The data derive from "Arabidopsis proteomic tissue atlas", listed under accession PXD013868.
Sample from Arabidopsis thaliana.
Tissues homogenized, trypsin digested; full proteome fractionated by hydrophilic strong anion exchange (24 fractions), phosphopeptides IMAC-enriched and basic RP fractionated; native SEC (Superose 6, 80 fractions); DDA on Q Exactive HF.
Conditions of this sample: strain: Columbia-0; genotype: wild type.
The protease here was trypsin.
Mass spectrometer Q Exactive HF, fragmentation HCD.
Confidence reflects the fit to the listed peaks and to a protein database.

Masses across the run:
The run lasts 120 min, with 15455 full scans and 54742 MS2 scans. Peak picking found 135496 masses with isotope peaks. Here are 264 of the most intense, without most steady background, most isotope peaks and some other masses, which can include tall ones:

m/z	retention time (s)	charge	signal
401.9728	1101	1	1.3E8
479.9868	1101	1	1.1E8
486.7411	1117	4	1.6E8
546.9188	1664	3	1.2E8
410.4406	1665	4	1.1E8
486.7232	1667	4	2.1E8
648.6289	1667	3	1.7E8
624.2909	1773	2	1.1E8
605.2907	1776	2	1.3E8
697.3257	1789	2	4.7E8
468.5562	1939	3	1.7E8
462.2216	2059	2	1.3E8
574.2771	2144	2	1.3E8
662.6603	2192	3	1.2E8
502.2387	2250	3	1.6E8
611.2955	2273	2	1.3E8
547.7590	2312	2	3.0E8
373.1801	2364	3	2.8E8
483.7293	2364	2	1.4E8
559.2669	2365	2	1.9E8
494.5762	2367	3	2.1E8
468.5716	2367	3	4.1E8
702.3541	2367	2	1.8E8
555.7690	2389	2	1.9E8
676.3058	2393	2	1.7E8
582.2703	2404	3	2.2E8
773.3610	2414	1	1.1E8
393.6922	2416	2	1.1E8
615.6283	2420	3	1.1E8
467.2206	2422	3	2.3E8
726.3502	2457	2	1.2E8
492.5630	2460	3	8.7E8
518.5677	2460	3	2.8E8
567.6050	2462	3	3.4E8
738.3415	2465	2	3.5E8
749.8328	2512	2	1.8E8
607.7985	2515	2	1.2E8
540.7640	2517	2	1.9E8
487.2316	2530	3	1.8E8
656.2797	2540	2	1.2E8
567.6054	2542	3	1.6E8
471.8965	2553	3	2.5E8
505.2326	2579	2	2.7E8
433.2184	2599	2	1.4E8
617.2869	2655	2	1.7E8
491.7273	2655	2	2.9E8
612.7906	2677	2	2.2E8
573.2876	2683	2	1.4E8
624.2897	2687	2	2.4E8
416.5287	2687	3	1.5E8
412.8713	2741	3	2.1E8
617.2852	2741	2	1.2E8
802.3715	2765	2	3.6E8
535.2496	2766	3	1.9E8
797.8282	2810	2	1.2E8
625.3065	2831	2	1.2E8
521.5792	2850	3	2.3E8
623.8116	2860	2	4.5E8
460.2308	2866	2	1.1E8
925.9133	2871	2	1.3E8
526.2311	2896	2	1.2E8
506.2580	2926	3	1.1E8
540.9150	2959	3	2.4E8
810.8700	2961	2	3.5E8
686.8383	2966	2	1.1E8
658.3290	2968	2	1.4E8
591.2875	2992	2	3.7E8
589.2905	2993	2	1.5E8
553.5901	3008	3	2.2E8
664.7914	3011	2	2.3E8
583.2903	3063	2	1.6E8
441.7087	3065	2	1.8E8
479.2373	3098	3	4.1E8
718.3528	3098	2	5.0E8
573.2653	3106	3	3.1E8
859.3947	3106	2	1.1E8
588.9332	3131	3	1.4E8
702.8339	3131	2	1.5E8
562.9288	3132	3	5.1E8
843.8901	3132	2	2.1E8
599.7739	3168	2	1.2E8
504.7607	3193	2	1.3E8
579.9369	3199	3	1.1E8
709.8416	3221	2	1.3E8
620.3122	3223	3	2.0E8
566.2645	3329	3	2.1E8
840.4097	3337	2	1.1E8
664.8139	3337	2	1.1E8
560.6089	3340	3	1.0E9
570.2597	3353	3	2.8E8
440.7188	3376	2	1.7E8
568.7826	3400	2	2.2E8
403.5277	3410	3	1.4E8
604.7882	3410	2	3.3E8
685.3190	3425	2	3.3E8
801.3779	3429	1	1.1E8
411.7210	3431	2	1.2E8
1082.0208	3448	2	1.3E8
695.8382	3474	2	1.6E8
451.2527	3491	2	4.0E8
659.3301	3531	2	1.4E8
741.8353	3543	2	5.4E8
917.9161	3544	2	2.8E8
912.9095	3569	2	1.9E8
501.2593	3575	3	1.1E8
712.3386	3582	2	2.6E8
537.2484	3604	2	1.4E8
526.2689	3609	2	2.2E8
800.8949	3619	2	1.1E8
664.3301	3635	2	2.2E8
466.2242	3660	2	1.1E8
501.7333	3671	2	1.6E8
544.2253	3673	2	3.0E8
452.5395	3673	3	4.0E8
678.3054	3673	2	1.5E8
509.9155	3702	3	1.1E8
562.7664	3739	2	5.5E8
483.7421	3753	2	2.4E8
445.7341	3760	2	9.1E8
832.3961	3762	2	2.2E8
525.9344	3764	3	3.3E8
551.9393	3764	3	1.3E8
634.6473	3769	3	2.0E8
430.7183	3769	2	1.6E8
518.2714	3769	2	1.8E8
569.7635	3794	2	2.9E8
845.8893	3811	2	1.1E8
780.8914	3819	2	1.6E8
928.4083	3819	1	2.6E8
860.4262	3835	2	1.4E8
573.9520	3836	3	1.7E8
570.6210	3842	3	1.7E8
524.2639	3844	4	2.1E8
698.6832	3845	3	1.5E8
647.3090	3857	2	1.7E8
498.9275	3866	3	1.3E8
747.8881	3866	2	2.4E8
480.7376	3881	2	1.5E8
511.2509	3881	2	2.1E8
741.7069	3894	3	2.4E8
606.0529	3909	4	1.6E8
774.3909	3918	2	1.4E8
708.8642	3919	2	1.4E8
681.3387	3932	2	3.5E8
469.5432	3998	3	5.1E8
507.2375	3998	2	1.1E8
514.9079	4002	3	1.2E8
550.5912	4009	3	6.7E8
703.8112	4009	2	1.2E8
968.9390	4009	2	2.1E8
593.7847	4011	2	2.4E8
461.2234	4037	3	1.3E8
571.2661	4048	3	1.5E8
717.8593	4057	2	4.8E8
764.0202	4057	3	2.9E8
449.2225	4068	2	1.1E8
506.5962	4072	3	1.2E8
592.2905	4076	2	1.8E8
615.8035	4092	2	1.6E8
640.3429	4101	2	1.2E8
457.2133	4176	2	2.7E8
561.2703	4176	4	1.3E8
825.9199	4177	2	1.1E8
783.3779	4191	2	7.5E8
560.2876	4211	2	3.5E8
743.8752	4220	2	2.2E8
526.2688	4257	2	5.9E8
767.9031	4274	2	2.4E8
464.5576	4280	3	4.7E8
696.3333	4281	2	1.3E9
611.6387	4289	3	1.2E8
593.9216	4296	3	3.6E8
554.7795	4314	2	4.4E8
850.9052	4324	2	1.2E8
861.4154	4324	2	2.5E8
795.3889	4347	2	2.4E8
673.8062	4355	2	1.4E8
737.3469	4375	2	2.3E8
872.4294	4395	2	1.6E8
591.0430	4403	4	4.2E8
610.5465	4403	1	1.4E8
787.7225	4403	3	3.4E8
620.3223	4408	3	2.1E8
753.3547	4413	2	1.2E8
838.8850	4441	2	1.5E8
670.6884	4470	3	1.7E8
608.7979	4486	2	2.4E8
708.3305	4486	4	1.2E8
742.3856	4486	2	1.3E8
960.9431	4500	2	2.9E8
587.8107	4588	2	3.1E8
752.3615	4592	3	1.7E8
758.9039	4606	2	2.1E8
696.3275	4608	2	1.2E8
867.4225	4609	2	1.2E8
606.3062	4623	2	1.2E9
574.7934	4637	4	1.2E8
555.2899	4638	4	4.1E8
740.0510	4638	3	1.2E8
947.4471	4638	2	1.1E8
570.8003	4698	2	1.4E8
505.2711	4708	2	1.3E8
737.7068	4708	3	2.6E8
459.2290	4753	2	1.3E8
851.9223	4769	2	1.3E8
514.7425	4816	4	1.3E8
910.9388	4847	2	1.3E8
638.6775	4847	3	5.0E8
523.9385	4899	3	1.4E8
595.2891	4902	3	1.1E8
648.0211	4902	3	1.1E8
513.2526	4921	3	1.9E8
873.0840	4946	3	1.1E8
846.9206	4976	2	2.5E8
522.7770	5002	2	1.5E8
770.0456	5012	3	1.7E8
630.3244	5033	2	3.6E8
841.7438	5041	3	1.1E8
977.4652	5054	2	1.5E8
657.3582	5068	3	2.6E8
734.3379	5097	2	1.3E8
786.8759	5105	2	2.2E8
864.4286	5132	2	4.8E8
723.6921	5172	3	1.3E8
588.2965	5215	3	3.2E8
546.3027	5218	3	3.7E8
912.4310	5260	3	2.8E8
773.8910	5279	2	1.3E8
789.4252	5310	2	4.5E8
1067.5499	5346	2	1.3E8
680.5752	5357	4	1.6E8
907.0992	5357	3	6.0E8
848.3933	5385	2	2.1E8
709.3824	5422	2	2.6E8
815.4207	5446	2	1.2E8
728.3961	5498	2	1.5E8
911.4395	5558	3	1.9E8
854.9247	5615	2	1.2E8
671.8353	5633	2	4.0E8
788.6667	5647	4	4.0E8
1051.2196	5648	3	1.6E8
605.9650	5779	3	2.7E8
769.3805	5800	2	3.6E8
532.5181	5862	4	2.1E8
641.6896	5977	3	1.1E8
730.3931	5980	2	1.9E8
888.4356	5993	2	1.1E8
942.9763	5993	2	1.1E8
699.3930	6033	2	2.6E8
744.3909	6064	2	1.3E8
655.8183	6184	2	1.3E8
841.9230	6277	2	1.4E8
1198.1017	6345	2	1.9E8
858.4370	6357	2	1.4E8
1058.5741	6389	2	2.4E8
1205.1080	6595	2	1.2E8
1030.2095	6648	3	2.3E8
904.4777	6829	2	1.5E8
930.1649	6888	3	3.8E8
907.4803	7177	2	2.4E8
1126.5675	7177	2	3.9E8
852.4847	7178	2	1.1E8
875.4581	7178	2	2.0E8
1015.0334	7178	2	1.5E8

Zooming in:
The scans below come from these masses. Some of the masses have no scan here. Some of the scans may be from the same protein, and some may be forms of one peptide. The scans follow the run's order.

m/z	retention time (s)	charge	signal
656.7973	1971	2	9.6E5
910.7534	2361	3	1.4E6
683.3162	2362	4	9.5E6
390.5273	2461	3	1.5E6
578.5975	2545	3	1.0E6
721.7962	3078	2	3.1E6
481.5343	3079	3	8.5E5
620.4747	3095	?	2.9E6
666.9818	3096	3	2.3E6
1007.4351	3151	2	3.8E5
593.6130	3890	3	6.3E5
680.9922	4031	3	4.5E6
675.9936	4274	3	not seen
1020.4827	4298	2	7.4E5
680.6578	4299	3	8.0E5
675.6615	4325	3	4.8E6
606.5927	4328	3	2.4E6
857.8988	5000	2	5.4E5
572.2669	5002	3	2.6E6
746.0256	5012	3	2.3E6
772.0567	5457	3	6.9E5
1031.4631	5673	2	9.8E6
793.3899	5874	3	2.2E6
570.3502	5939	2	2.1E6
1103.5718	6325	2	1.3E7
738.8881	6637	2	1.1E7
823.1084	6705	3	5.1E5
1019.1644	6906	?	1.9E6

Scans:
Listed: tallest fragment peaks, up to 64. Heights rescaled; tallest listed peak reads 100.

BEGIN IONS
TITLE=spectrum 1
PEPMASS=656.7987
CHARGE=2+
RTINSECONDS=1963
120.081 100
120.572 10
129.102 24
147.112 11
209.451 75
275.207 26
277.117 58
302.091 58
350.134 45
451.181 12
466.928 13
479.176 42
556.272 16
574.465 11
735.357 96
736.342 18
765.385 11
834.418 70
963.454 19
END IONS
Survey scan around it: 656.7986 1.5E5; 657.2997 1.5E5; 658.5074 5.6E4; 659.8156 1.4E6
Interpretation: SDFEVSEDEKK (prob. 99%)
Peak annotations: [(120.081, "immonium F"), (129.102, "y1-H2O"), (147.112, "y1"), (275.207, "y2"), (277.117, "FE internal"), (350.134, "b3"), (451.181, "a4"), (479.176, "b4"), (735.357, "y6"), (834.418, "y7"), (963.454, "y8")]

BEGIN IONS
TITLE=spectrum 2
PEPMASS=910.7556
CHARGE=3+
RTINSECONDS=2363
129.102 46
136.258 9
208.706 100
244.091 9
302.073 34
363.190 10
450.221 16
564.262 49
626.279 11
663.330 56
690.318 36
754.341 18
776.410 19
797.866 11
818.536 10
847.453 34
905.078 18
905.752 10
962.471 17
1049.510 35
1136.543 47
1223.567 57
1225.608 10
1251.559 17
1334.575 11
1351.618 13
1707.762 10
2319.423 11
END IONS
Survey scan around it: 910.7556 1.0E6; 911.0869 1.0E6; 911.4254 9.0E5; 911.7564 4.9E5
Interpretation: LKDEGDHNNLDQQSSSDAIVNSSEK (prob. 99%)
Peak annotations: [(129.102, "y1-H2O"), (244.091, "DQ internal"), (363.190, "y3"), (450.221, "y4"), (564.262, "y5"), (626.279, "b11++"), (663.330, "y6"), (690.318, "b12++"), (754.341, "b13++"), (776.410, "y7"), (797.866, "b14++"), (847.453, "y8"), (905.078, "prec-NH3+++"), (962.471, "y9"), (1049.510, "y10"), (1136.543, "b10"), (1223.567, "y12"), (1251.559, "b11"), (1351.618, "y13")]

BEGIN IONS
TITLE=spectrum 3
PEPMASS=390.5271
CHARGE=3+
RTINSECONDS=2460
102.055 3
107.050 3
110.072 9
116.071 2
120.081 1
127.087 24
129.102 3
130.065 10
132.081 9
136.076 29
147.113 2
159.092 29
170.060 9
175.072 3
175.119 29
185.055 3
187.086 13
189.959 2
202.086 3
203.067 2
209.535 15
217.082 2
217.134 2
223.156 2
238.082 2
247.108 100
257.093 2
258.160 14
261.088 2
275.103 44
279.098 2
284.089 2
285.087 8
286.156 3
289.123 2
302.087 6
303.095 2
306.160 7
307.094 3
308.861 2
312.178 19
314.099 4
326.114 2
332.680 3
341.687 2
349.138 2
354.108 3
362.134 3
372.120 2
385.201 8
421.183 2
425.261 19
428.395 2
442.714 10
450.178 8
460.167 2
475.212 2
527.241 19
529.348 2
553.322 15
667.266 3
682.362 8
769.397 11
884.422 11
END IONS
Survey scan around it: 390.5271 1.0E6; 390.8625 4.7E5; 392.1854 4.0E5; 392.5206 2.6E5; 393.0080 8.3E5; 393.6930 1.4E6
Interpretation: VWDSEQLHR (prob. 98%)
Peak annotations: [(102.055, "immonium E"), (110.072, "immonium H"), (159.092, "immonium W"), (175.119, "y1"), (258.160, "a2"), (286.156, "b2"), (312.178, "y2"), (332.680, "y5-H2O++"), (341.687, "y5++"), (385.201, "y6++"), (425.261, "y3"), (442.714, "y7++"), (460.167, "DSEQ internal"), (527.241, "y8-NH3++"), (553.322, "y4"), (682.362, "y5"), (769.397, "y6"), (884.422, "y7")]

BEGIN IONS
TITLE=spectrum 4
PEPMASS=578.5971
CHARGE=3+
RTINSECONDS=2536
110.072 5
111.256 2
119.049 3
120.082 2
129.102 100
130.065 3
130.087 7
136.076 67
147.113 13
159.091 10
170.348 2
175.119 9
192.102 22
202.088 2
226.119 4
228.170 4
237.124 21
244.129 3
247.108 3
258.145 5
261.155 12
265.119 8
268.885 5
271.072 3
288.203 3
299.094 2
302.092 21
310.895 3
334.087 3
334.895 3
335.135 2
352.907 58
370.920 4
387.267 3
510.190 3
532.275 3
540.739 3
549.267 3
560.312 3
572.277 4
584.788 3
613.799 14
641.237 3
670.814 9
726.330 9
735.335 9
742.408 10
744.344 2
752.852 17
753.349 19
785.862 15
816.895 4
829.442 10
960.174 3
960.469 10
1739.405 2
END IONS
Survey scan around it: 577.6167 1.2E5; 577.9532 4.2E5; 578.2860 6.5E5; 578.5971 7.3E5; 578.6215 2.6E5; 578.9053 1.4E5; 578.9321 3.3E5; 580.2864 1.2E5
Interpretation: YTEGDAHMSPEQLQK (prob. 99%)
Peak annotations: [(110.072, "immonium H"), (129.102, "y1-H2O"), (130.087, "y1-NH3"), (136.076, "immonium Y"), (147.113, "y1"), (237.124, "a2"), (247.108, "b2-H2O"), (258.145, "y2-NH3"), (265.119, "b2"), (549.267, "y9++"), (584.788, "y10++"), (670.814, "y12++"), (726.330, "y13-H2O++"), (735.335, "y13++"), (742.408, "y6"), (785.862, "y14++"), (829.442, "y7"), (960.469, "y8")]

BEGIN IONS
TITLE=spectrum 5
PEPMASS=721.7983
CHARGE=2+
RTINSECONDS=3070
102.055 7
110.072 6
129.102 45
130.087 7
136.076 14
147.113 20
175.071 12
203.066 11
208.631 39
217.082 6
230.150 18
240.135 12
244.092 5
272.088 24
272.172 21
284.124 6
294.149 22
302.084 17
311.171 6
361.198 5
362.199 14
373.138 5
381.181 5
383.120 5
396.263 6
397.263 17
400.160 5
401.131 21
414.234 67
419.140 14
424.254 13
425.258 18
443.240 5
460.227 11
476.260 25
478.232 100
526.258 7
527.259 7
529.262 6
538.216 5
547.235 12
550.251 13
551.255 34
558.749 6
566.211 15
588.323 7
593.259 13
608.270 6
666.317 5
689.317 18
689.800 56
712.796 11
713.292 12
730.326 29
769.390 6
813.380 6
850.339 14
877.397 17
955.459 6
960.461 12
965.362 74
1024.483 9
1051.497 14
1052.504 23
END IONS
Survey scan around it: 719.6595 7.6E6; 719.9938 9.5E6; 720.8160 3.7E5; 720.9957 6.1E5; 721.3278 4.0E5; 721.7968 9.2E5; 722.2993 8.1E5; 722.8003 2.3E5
Interpretation: DSSEFFHDPSM(ox)K (prob. 99%)
Peak annotations: [(102.055, "immonium E"), (110.072, "immonium H"), (129.102, "y1-H2O"), (130.087, "y1-NH3"), (147.113, "y1"), (175.071, "a2"), (203.066, "b2"), (217.082, "SE internal"), (230.150, "y2-CH4SO"), (272.088, "b3-H2O"), (294.149, "y2"), (381.181, "y3"), (400.160, "FHD internal"), (401.131, "b4-H2O"), (414.234, "y4-CH4SO"), (419.140, "b4"), (460.227, "y4-H2O"), (478.232, "y4"), (529.262, "y5-CH4SO"), (538.216, "a5"), (566.211, "b5"), (593.259, "y5"), (689.800, "prec-CH4SO++"), (712.796, "prec-H2O++"), (713.292, "b6"), (730.326, "y6"), (850.339, "b7"), (877.397, "y7"), (960.461, "y8-CH4SO"), (965.362, "b8")]

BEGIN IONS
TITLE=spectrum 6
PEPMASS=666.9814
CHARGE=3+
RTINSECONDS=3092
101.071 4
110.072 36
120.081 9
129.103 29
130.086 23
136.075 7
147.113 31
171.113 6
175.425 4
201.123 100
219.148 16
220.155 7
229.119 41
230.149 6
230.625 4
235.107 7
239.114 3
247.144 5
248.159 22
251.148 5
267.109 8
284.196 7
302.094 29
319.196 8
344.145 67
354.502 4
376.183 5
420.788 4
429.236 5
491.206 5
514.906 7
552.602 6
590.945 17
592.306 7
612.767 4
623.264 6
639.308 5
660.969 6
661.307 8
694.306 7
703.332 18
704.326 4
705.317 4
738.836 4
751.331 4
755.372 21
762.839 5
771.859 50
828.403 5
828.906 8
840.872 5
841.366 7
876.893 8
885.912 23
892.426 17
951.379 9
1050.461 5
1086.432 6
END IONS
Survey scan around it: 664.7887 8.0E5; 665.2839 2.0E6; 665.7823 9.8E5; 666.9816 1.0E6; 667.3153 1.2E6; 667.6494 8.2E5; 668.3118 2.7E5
Interpretation: DLDIHEQQQHYC(cam)LATK (prob. 99%)
Peak annotations: [(101.071, "immonium Q"), (110.072, "immonium H"), (129.103, "y1-H2O"), (130.086, "y1-NH3"), (136.075, "immonium Y"), (147.113, "y1"), (201.123, "a2"), (229.119, "b2"), (230.149, "y2-H2O"), (239.114, "HE-CO internal"), (248.159, "y2"), (251.148, "IH internal"), (267.109, "HE internal"), (319.196, "y3"), (344.145, "b3"), (552.602, "y13+++"), (590.945, "y14+++"), (592.306, "y5"), (660.969, "prec-H2O+++"), (661.307, "prec-NH3+++"), (703.332, "y11++"), (704.326, "b11++"), (705.317, "b6-H2O"), (755.372, "y6"), (762.839, "y12-H2O++"), (771.859, "y12++"), (828.403, "y13++"), (828.906, "y13++ isotope"), (840.872, "b13++"), (841.366, "b13++ isotope"), (876.893, "y14-H2O++"), (885.912, "y14++"), (892.426, "y7")]

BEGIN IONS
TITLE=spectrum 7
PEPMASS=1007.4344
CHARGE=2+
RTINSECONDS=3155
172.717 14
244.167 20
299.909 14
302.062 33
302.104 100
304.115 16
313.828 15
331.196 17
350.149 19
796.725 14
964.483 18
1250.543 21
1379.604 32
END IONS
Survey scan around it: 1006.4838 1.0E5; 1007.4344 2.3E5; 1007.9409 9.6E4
Interpretation: ASDTSTAESGSEVEEMASPK selected as M+1 (prob. 60%) / none of these (prob. 40%)
Peak annotations: [(244.167, "y2"), (304.115, "SDT internal"), (331.196, "y3"), (1250.543, "y12"), (1379.604, "y13")]

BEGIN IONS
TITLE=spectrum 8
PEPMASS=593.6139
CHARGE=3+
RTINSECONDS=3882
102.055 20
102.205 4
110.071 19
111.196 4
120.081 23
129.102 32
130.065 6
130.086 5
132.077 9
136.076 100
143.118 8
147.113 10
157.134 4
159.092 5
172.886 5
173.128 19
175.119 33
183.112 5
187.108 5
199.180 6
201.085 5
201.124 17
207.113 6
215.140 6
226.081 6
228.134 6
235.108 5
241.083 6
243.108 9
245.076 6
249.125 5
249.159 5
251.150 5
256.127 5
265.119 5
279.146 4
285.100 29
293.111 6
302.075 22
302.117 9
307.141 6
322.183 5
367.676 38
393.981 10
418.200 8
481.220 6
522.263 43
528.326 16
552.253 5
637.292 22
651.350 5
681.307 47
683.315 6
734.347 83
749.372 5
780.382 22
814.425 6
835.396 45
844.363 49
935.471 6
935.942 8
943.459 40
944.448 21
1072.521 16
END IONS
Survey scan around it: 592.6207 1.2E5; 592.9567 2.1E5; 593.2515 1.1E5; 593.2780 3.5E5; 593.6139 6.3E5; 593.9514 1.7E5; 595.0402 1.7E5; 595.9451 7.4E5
Interpretation: HM(ox)PVAEYVTPDAFER selected as M+1 (prob. 98%)
Peak annotations: [(102.055, "immonium E"), (110.071, "immonium H"), (120.081, "immonium F"), (136.076, "immonium Y"), (173.128, "VT-CO internal"), (175.119, "y1"), (183.112, "VT-H2O internal"), (201.085, "AE internal"), (201.124, "VT internal"), (265.119, "EY-CO internal"), (285.100, "b2"), (293.111, "EY internal"), (367.676, "y6++"), (418.200, "y7++"), (481.220, "b4"), (522.263, "y4"), (552.253, "b5"), (637.292, "y5"), (681.307, "b6"), (734.347, "y6"), (835.396, "y7"), (844.363, "b7")]

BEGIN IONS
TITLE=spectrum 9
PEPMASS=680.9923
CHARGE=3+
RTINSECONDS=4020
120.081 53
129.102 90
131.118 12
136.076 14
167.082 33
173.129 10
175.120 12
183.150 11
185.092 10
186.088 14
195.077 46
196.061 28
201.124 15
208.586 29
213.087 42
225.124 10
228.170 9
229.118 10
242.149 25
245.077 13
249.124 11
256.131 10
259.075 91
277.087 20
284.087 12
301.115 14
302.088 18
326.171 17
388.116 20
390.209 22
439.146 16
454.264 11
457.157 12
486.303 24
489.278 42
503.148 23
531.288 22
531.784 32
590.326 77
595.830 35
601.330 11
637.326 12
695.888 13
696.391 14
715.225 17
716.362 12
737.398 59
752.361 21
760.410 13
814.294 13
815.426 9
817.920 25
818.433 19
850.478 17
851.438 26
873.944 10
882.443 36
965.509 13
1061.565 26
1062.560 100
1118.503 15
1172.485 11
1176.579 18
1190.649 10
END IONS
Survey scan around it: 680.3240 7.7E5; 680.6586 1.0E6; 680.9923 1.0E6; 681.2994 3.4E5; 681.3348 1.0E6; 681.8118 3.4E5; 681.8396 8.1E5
Interpretation: EM(ox)EDETVKPDIFTVNTR selected as M+1 (prob. 99%)
Peak annotations: [(120.081, "immonium F"), (173.129, "TV-CO internal"), (175.120, "y1"), (201.124, "TV internal"), (213.087, "b2-CH4SO"), (228.170, "VK internal"), (229.118, "DI internal"), (245.077, "ED internal"), (249.124, "FT internal"), (259.075, "b2-H2O"), (277.087, "b2"), (326.171, "PDI internal"), (388.116, "b3-H2O"), (390.209, "y3"), (454.264, "KPDI internal"), (457.157, "b4-CH4SO"), (489.278, "y4"), (503.148, "b4-H2O"), (531.784, "y9++"), (590.326, "y5"), (595.830, "y10++"), (695.888, "y12++"), (696.391, "y12++ isotope"), (737.398, "y6"), (760.410, "y13++"), (817.920, "y14++"), (850.478, "y7"), (882.443, "y15++"), (965.509, "y8"), (1062.560, "y9"), (1172.485, "b10-H2O"), (1190.649, "y10")]

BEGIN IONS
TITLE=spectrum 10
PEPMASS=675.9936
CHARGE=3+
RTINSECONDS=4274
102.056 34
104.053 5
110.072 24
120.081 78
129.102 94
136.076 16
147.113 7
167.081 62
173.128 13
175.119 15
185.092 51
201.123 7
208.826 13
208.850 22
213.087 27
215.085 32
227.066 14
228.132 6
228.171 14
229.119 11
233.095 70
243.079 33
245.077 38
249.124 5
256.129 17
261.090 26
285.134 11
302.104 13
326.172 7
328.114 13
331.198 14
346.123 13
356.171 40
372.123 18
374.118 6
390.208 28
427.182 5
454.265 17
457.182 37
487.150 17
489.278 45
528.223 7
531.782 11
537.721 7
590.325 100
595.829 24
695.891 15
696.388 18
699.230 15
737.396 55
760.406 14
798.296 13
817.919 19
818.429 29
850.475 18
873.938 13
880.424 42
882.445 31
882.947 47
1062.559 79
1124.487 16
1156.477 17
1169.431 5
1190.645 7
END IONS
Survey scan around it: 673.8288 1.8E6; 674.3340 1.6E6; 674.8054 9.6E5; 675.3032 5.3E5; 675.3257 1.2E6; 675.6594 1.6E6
Interpretation: EMEDETVKPDIFTVNTR selected as M+2 (prob. 99%)
Peak annotations: [(102.056, "a1"), (104.053, "immonium M"), (120.081, "immonium F"), (173.128, "TV-CO internal"), (175.119, "y1"), (185.092, "PD-CO internal"), (201.123, "TV internal"), (213.087, "PD internal"), (227.066, "ED-H2O internal"), (228.171, "VK internal"), (229.119, "DI internal"), (233.095, "a2"), (243.079, "b2-H2O"), (245.077, "ED internal"), (249.124, "FT internal"), (261.090, "b2"), (326.172, "PDI internal"), (328.114, "DET-H2O internal"), (346.123, "DET internal"), (372.123, "b3-H2O"), (374.118, "EDE internal"), (390.208, "y3"), (454.265, "KPDI internal"), (487.150, "b4-H2O"), (489.278, "y4"), (531.782, "y9++"), (590.325, "y5"), (595.829, "y10++"), (695.891, "y12++"), (696.388, "y12++ isotope"), (737.396, "y6"), (760.406, "y13++"), (817.919, "y14++"), (850.475, "y7"), (873.938, "y15-NH3++"), (882.445, "y15++"), (882.947, "y15++ isotope"), (1062.559, "y9"), (1156.477, "b10-H2O"), (1190.645, "y10")]

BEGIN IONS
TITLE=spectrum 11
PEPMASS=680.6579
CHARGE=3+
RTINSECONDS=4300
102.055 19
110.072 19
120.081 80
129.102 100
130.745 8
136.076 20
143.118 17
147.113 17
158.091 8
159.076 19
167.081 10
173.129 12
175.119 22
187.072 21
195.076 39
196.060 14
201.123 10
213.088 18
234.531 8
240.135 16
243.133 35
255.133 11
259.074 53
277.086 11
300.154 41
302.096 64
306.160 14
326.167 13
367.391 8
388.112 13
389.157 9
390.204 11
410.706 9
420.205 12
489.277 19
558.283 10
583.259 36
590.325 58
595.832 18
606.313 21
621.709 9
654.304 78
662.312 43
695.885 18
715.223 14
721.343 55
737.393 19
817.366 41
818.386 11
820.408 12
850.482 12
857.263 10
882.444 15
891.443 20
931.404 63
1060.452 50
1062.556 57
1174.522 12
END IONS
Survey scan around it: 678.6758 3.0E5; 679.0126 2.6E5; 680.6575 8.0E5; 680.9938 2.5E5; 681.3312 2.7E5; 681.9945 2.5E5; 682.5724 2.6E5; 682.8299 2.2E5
Interpretation: EM(ox)EDETVKPDIFTVNTR (prob. 99%)
Peak annotations: [(102.055, "a1"), (120.081, "immonium F"), (158.091, "y1-NH3"), (175.119, "y1"), (213.088, "b2-CH4SO"), (259.074, "b2-H2O"), (277.086, "b2"), (489.277, "y4"), (590.325, "y5"), (595.832, "y10++"), (695.885, "y12++"), (737.393, "y6"), (817.366, "b14-NH3++"), (850.482, "y7"), (882.444, "y15++"), (1062.556, "y9")]

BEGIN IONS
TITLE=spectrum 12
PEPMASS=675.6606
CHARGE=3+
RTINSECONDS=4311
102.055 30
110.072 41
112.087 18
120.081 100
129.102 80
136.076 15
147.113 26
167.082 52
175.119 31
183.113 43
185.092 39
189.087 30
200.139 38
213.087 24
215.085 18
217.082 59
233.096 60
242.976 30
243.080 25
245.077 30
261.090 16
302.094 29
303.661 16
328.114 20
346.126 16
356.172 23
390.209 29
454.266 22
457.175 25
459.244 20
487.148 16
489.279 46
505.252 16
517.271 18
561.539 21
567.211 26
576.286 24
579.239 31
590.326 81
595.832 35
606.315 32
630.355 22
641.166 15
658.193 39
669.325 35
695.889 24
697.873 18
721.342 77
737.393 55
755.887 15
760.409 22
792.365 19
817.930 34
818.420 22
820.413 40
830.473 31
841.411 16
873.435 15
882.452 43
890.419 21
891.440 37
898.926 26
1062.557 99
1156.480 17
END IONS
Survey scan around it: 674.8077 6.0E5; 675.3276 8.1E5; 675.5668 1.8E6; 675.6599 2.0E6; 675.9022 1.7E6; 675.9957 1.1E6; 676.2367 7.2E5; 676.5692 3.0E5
Interpretation: EMEDETVKPDIFTVNTR selected as M+1 (prob. 99%)
Peak annotations: [(102.055, "a1"), (112.087, "immonium R-NH3"), (120.081, "immonium F"), (175.119, "y1"), (185.092, "PD-CO internal"), (213.087, "PD internal"), (217.082, "ED-CO internal"), (233.096, "a2"), (243.080, "b2-H2O"), (245.077, "ED internal"), (261.090, "b2"), (328.114, "DET-H2O internal"), (346.126, "DET internal"), (390.209, "y3"), (454.266, "KPDI internal"), (487.148, "b4-H2O"), (489.279, "y4"), (579.239, "b10-NH3++"), (590.326, "y5"), (595.832, "y10++"), (669.325, "prec-H2O+++"), (695.889, "y12++"), (737.393, "y6"), (760.409, "y13++"), (817.930, "y14++"), (873.435, "y15-H2O++"), (882.452, "y15++"), (1062.557, "y9"), (1156.480, "b10-H2O")]

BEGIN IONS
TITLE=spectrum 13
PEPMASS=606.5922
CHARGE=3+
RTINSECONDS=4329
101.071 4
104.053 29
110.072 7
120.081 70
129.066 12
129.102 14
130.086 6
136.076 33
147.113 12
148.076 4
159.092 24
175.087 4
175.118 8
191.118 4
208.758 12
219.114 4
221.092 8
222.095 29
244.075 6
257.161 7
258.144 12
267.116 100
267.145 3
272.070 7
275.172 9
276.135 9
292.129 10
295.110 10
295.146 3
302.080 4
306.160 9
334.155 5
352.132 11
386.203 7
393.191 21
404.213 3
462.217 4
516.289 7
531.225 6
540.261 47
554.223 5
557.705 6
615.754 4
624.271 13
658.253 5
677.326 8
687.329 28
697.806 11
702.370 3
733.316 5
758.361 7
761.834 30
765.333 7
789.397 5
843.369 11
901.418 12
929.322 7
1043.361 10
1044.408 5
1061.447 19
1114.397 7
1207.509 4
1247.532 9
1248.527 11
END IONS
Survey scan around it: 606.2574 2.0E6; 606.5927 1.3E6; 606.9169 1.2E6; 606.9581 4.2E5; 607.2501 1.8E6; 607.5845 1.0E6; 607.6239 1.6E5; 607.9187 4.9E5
Interpretation: MYGAFWC(cam)SHC(cam)LEQK selected as M+1 (prob. 99%)
Peak annotations: [(101.071, "immonium Q"), (104.053, "immonium M"), (110.072, "immonium H"), (120.081, "immonium F"), (129.066, "GA internal"), (129.102, "y1-H2O"), (130.086, "y1-NH3"), (136.076, "immonium Y"), (147.113, "y1"), (159.092, "immonium W"), (191.118, "AF-CO internal"), (219.114, "AF internal"), (221.092, "YG internal"), (257.161, "y2-H2O"), (258.144, "y2-NH3"), (267.116, "a2"), (275.172, "y2"), (276.135, "GAF internal"), (292.129, "YGA internal"), (295.110, "b2"), (306.160, "FW-CO internal"), (334.155, "FW internal"), (352.132, "b3"), (386.203, "y3-H2O"), (404.213, "y3"), (531.225, "y8++"), (615.754, "y9-NH3++"), (624.271, "y9++"), (677.326, "y5"), (697.806, "y10++"), (733.316, "y11++"), (761.834, "y12++"), (843.369, "y13++"), (901.418, "y7"), (1044.408, "y8-NH3"), (1061.447, "y8"), (1247.532, "y9"), (1248.527, "y9 isotope")]

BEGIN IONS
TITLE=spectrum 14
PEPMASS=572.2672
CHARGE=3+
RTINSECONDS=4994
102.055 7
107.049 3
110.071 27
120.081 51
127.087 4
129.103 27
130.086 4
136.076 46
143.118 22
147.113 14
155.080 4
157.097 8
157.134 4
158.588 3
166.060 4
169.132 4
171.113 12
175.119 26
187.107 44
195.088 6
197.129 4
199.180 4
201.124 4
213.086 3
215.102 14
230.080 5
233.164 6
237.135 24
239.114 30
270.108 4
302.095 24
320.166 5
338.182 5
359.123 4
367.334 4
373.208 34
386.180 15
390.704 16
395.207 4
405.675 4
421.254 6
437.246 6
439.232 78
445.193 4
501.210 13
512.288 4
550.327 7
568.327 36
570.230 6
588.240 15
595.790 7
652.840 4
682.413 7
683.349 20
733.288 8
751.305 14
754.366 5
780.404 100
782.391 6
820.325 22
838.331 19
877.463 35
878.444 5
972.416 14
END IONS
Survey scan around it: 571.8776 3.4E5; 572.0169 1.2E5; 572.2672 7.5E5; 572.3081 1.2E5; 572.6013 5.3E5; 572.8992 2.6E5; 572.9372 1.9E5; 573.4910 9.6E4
Interpretation: THFDSYSPPDFFVR (prob. 99%)
Peak annotations: [(110.071, "immonium H"), (120.081, "immonium F"), (136.076, "immonium Y"), (175.119, "y1"), (213.086, "PD internal"), (239.114, "b2"), (386.180, "b3"), (390.704, "y6++"), (421.254, "y3"), (439.232, "y7++"), (501.210, "b4"), (568.327, "y4"), (570.230, "b5-H2O"), (588.240, "b5"), (683.349, "y5"), (733.288, "b6-H2O"), (751.305, "b6"), (780.404, "y6"), (820.325, "b7-H2O"), (838.331, "b7"), (877.463, "y7")]

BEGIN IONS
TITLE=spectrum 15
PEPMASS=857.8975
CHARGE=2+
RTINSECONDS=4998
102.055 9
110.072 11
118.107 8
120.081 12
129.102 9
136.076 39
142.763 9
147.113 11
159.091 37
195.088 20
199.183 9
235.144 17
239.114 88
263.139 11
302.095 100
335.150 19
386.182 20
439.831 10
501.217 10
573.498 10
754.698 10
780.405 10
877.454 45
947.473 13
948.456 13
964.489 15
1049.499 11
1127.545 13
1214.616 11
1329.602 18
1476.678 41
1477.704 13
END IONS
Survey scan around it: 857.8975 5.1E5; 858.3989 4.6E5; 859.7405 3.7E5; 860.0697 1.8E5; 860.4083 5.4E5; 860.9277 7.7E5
The same neutral mass as scan 14, in a different charge state and at about the same time. The peaks in common include scan 14's b2, b3, y6 and y7.
Interpretation: THFDSYSPPDFFVR (prob. 99%)
Peak annotations: [(110.072, "immonium H"), (120.081, "immonium F"), (136.076, "immonium Y"), (239.114, "b2"), (386.182, "b3"), (780.405, "y6"), (877.454, "y7"), (964.489, "y8"), (1127.545, "y9"), (1329.602, "y11"), (1476.678, "y12")]

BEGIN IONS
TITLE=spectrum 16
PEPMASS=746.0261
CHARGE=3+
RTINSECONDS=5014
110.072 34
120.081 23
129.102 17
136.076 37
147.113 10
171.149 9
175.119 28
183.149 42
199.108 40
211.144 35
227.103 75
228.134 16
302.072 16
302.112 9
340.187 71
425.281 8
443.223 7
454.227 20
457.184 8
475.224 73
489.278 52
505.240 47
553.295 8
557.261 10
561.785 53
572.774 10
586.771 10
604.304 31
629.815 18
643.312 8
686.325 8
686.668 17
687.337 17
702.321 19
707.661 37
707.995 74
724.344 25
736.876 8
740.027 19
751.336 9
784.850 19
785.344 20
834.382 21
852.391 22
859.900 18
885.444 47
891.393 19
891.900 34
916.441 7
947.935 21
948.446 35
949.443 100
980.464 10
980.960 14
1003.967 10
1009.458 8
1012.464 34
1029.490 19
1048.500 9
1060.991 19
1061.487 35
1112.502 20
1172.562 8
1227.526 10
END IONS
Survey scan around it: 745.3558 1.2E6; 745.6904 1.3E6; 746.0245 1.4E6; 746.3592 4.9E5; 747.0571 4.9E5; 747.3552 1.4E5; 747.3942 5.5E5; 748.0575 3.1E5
Interpretation: LPELNVFGHDYPTM(ox)DGSAVR selected as M+2 (prob. 99%)
Peak annotations: [(110.072, "immonium H"), (120.081, "immonium F"), (136.076, "immonium Y"), (175.119, "y1"), (183.149, "a2"), (199.108, "PT internal"), (211.144, "b2"), (227.103, "PE internal"), (228.134, "LN internal"), (340.187, "b3"), (443.223, "y9-CH4SO++"), (454.227, "PELN internal"), (457.184, "FGHD internal"), (475.224, "y9++"), (489.278, "y5"), (553.295, "PELNV internal"), (561.785, "b10++"), (604.304, "y6"), (643.312, "b11++"), (707.661, "y19+++"), (707.995, "y19+++ isotope"), (751.336, "y7"), (784.850, "y14++"), (785.344, "y14++ isotope"), (834.382, "y15++"), (852.391, "y8"), (885.444, "y9-CH4SO"), (891.393, "y16++"), (891.900, "y16++ isotope"), (947.935, "y17++"), (949.443, "y9"), (980.464, "y18-CH4SO++"), (980.960, "y18-CH4SO++ isotope"), (1003.967, "y18-NH3++"), (1012.464, "y18++"), (1048.500, "y10-CH4SO"), (1060.991, "y19++"), (1061.487, "y19++ isotope"), (1112.502, "y10"), (1227.526, "y11")]

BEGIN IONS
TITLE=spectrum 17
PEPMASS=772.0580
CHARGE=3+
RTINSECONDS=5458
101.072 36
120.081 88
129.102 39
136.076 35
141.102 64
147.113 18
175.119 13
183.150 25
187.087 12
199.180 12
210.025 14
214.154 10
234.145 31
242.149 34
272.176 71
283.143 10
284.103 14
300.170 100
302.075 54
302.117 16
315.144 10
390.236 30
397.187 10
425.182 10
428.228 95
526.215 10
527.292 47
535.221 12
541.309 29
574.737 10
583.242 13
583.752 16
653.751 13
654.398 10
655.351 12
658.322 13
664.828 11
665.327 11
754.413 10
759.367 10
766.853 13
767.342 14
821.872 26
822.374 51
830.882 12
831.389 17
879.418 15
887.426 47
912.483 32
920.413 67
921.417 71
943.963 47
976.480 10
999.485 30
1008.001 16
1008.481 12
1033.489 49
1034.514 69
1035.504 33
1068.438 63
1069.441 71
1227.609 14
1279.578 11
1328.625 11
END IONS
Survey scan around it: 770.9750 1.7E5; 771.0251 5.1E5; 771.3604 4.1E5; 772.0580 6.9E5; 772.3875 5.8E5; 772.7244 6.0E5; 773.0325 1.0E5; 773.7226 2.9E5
Interpretation: LWQLIQGM(ox)TGEESAVQHGVSK (prob. 99%)
Peak annotations: [(101.072, "immonium Q"), (129.102, "y1-H2O"), (147.113, "y1"), (214.154, "QL-CO internal"), (234.145, "y2"), (242.149, "QL internal"), (272.176, "a2"), (300.170, "b2"), (315.144, "WQ internal"), (390.236, "y4"), (428.228, "b3"), (527.292, "y5"), (541.309, "b4"), (654.398, "b5"), (655.351, "y6"), (664.828, "y13++"), (665.327, "y13++ isotope"), (754.413, "y7"), (766.853, "y15++"), (821.872, "y16-H2O++"), (822.374, "y16-NH3++"), (830.882, "y16++"), (831.389, "y16++ isotope"), (887.426, "y17++"), (912.483, "y9"), (943.963, "y18++"), (999.485, "y19-NH3++"), (1008.001, "y19++"), (1227.609, "y12"), (1328.625, "y13")]

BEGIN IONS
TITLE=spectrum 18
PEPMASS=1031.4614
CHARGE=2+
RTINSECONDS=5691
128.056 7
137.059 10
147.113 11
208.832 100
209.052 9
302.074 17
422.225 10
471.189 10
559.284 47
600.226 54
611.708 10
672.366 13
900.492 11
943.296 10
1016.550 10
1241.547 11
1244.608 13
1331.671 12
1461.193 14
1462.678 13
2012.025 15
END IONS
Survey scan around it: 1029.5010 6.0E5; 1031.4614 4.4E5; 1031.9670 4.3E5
Interpretation: (ac)-ANDQEMSGWTDLLHSSTK (prob. 99%)
Peak annotations: [(147.113, "y1"), (422.225, "y4"), (471.189, "b4"), (559.284, "y5"), (600.226, "b5"), (672.366, "y6"), (900.492, "y8"), (1244.608, "y11"), (1331.671, "y12"), (1462.678, "y13")]

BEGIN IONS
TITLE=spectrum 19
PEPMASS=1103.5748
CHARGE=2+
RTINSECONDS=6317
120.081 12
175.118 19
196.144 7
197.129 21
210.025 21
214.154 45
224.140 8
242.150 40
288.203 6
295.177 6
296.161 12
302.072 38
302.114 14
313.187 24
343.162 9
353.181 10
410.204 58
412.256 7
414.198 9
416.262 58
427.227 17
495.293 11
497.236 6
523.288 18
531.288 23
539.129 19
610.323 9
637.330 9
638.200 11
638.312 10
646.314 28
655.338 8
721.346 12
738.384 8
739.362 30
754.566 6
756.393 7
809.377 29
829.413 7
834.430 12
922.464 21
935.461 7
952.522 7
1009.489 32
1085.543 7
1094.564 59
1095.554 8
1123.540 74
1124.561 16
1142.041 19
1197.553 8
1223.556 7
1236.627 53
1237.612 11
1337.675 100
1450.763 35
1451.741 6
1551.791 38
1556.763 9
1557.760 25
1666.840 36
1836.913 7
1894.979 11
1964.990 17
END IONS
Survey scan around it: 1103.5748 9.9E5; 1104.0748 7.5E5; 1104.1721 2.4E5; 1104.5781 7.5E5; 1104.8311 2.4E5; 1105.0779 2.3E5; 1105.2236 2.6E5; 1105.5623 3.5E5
Interpretation: QLAGGLDTLTLNSLYDDGALR (prob. 99%)
Peak annotations: [(175.118, "y1"), (214.154, "a2"), (224.140, "b2-H2O"), (242.150, "b2"), (288.203, "y2"), (295.177, "b3-H2O"), (296.161, "b3-NH3"), (313.187, "b3"), (343.162, "GGLD internal"), (353.181, "b4-NH3"), (410.204, "b5-NH3"), (416.262, "y4"), (427.227, "b5"), (523.288, "b6-NH3"), (531.288, "y5"), (637.330, "b7-H2O"), (638.312, "b7-NH3"), (646.314, "y6"), (655.338, "b7"), (738.384, "b8-H2O"), (739.362, "b8-NH3"), (756.393, "b8"), (809.377, "y7"), (922.464, "y8"), (952.522, "b10-H2O"), (1009.489, "y9"), (1094.564, "prec-H2O++"), (1123.540, "y10"), (1236.627, "y11"), (1337.675, "y12"), (1450.763, "y13"), (1551.791, "y14"), (1666.840, "y15"), (1836.913, "y17"), (1964.990, "y19")]

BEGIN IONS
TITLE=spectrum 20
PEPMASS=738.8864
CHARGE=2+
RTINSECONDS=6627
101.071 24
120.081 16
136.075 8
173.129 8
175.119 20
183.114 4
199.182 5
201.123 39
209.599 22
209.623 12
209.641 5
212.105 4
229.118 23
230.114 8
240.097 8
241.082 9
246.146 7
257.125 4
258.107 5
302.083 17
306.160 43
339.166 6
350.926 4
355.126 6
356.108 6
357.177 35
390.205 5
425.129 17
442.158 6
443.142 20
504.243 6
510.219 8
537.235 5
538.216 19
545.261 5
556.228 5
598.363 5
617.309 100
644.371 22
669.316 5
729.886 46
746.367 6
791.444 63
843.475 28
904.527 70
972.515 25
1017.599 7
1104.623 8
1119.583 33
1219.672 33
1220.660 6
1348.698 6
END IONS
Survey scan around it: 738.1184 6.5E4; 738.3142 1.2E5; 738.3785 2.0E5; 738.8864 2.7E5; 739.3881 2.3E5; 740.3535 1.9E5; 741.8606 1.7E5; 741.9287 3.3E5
Interpretation: QEDSIIFNLLER (prob. 99%)
Peak annotations: [(101.071, "a1"), (120.081, "immonium F"), (173.129, "SI-CO internal"), (175.119, "y1"), (183.114, "SI-H2O internal"), (201.123, "SI internal"), (230.114, "a2"), (240.097, "b2-H2O"), (241.082, "b2-NH3"), (258.107, "b2"), (355.126, "b3-H2O"), (356.108, "b3-NH3"), (442.158, "b4-H2O"), (443.142, "b4-NH3"), (556.228, "b5-NH3"), (644.371, "y5"), (669.316, "b6-NH3"), (729.886, "prec-H2O++"), (791.444, "y6"), (904.527, "y7"), (1017.599, "y8"), (1104.623, "y9"), (1219.672, "y10"), (1348.698, "y11")]

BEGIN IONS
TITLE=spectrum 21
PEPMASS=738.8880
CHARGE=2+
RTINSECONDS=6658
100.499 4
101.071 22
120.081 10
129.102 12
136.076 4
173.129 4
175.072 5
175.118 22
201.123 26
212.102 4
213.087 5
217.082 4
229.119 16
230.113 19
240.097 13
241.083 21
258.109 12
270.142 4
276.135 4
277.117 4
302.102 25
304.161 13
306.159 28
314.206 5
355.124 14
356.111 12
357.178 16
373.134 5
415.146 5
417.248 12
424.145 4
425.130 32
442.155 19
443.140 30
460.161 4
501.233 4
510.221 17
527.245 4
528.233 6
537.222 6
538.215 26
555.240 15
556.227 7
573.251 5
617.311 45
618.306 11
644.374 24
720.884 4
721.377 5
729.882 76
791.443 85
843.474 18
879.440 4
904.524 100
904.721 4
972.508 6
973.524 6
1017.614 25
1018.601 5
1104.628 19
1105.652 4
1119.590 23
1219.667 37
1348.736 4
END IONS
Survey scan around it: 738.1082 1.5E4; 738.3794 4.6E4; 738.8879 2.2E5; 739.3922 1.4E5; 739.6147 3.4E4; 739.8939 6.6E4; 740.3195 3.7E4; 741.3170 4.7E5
Same precursor as scan 20. Shared peaks include scan 20's b2, y1, y5, y6, y7, y8, y9 and y10.
Interpretation: QEDSIIFNLLER (prob. 99%)
Peak annotations: [(101.071, "a1"), (120.081, "immonium F"), (173.129, "SI-CO internal"), (175.118, "y1"), (201.123, "SI internal"), (230.113, "a2"), (240.097, "b2-H2O"), (241.083, "b2-NH3"), (258.109, "b2"), (304.161, "y2"), (314.206, "SII internal"), (355.124, "b3-H2O"), (356.111, "b3-NH3"), (373.134, "b3"), (417.248, "y3"), (442.155, "b4-H2O"), (443.140, "b4-NH3"), (460.161, "b4"), (555.240, "b5-H2O"), (556.227, "b5-NH3"), (573.251, "b5"), (644.374, "y5"), (729.882, "prec-H2O++"), (791.443, "y6"), (904.524, "y7"), (1017.614, "y8"), (1104.628, "y9"), (1219.667, "y10"), (1348.736, "y11")]

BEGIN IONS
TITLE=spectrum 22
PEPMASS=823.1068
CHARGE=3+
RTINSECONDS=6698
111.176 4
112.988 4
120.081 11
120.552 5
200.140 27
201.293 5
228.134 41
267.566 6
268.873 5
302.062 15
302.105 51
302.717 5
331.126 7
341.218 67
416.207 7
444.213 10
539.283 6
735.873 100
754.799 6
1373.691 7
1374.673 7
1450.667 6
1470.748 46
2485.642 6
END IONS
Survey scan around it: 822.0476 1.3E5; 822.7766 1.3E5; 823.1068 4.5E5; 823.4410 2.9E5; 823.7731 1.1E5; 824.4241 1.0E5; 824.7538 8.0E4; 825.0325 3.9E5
Interpretation: NLLVSENLLPPTLDDYHIMLR selected as M+1 (prob. 60%) / none of these (prob. 40%)
Peak annotations: [(200.140, "a2"), (228.134, "b2"), (331.126, "SEN internal"), (341.218, "b3"), (735.873, "y12++"), (1373.691, "y11"), (1470.748, "y12")]

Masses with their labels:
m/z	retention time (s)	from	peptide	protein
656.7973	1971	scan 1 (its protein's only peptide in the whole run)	SDFEVSEDEKK	SFH5 (or a close relative) (rests on one peptide)
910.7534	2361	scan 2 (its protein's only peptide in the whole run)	LKDEGDHNNLDQQSSSDAIVNSSEK	IAR1 (rests on one peptide)
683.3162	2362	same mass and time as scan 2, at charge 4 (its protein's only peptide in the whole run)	LKDEGDHNNLDQQSSSDAIVNSSEK	IAR1 (rests on one peptide)
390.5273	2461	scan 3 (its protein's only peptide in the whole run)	VWDSEQLHR	hypothetical protein (A0A7G2DTF0) (rests on one peptide)
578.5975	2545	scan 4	YTEGDAHMSPEQLQK	PLC4
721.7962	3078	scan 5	DSSEFFHDPSM(ox)K	WHY2
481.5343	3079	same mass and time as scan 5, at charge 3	DSSEFFHDPSM(ox)K	WHY2
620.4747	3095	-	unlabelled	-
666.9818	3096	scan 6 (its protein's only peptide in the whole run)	DLDIHEQQQHYC(cam)LATK	non-specific serine/threonine protein kinase (A0A7G2EVH9) (rests on one peptide)
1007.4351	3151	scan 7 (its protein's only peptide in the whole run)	ASDTSTAESGSEVEEMASPK selected as M+1 (uncertain)	SFH5, if the peptide is right (rests on one peptide)
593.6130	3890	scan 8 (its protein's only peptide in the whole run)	HM(ox)PVAEYVTPDAFER selected as M+1	LIP1 (rests on one peptide)
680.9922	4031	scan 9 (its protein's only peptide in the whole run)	EM(ox)EDETVKPDIFTVNTR selected as M+1	At2g20710 (rests on one peptide)
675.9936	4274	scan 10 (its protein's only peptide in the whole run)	EMEDETVKPDIFTVNTR selected as M+2	At2g20710 (rests on one peptide)
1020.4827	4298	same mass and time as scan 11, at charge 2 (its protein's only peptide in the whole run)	EM(ox)EDETVKPDIFTVNTR	At2g20710 (rests on one peptide)
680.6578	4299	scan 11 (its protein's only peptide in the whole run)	EM(ox)EDETVKPDIFTVNTR	At2g20710 (rests on one peptide)
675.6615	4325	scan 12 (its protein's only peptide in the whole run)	EMEDETVKPDIFTVNTR selected as M+1	At2g20710 (rests on one peptide)
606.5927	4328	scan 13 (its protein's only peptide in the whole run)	MYGAFWC(cam)SHC(cam)LEQK selected as M+1	LTO1 (rests on one peptide)
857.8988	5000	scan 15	THFDSYSPPDFFVR	PLC4
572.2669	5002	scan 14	THFDSYSPPDFFVR	PLC4
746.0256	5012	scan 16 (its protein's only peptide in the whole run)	LPELNVFGHDYPTM(ox)DGSAVR selected as M+2	UGE3 (rests on one peptide)
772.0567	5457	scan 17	LWQLIQGM(ox)TGEESAVQHGVSK	NUP93B
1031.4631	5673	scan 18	(ac)-ANDQEMSGWTDLLHSSTK	NUP93B
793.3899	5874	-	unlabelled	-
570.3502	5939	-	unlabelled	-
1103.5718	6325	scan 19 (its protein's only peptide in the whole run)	QLAGGLDTLTLNSLYDDGALR	At1g14910 (rests on one peptide)
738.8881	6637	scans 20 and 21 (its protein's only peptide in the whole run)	QEDSIIFNLLER	CM3 (rests on one peptide)
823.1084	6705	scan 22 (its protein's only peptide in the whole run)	NLLVSENLLPPTLDDYHIMLR selected as M+1 (uncertain)	SFH5, if the peptide is right (rests on one peptide)
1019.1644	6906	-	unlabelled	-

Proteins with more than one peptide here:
- Scans 4, 14 and 15: 2 peptides of Phosphoinositide phospholipase C 4 (PLC4, Q944C1). These scans cover residues 38-52 and 487-500 of its 597 residues.
- Scans 17 and 18: 2 peptides of Nuclear pore complex protein NUP93B (NUP93B, F4J284). These scans cover residues 2-19 and 250-270 of its 860 residues.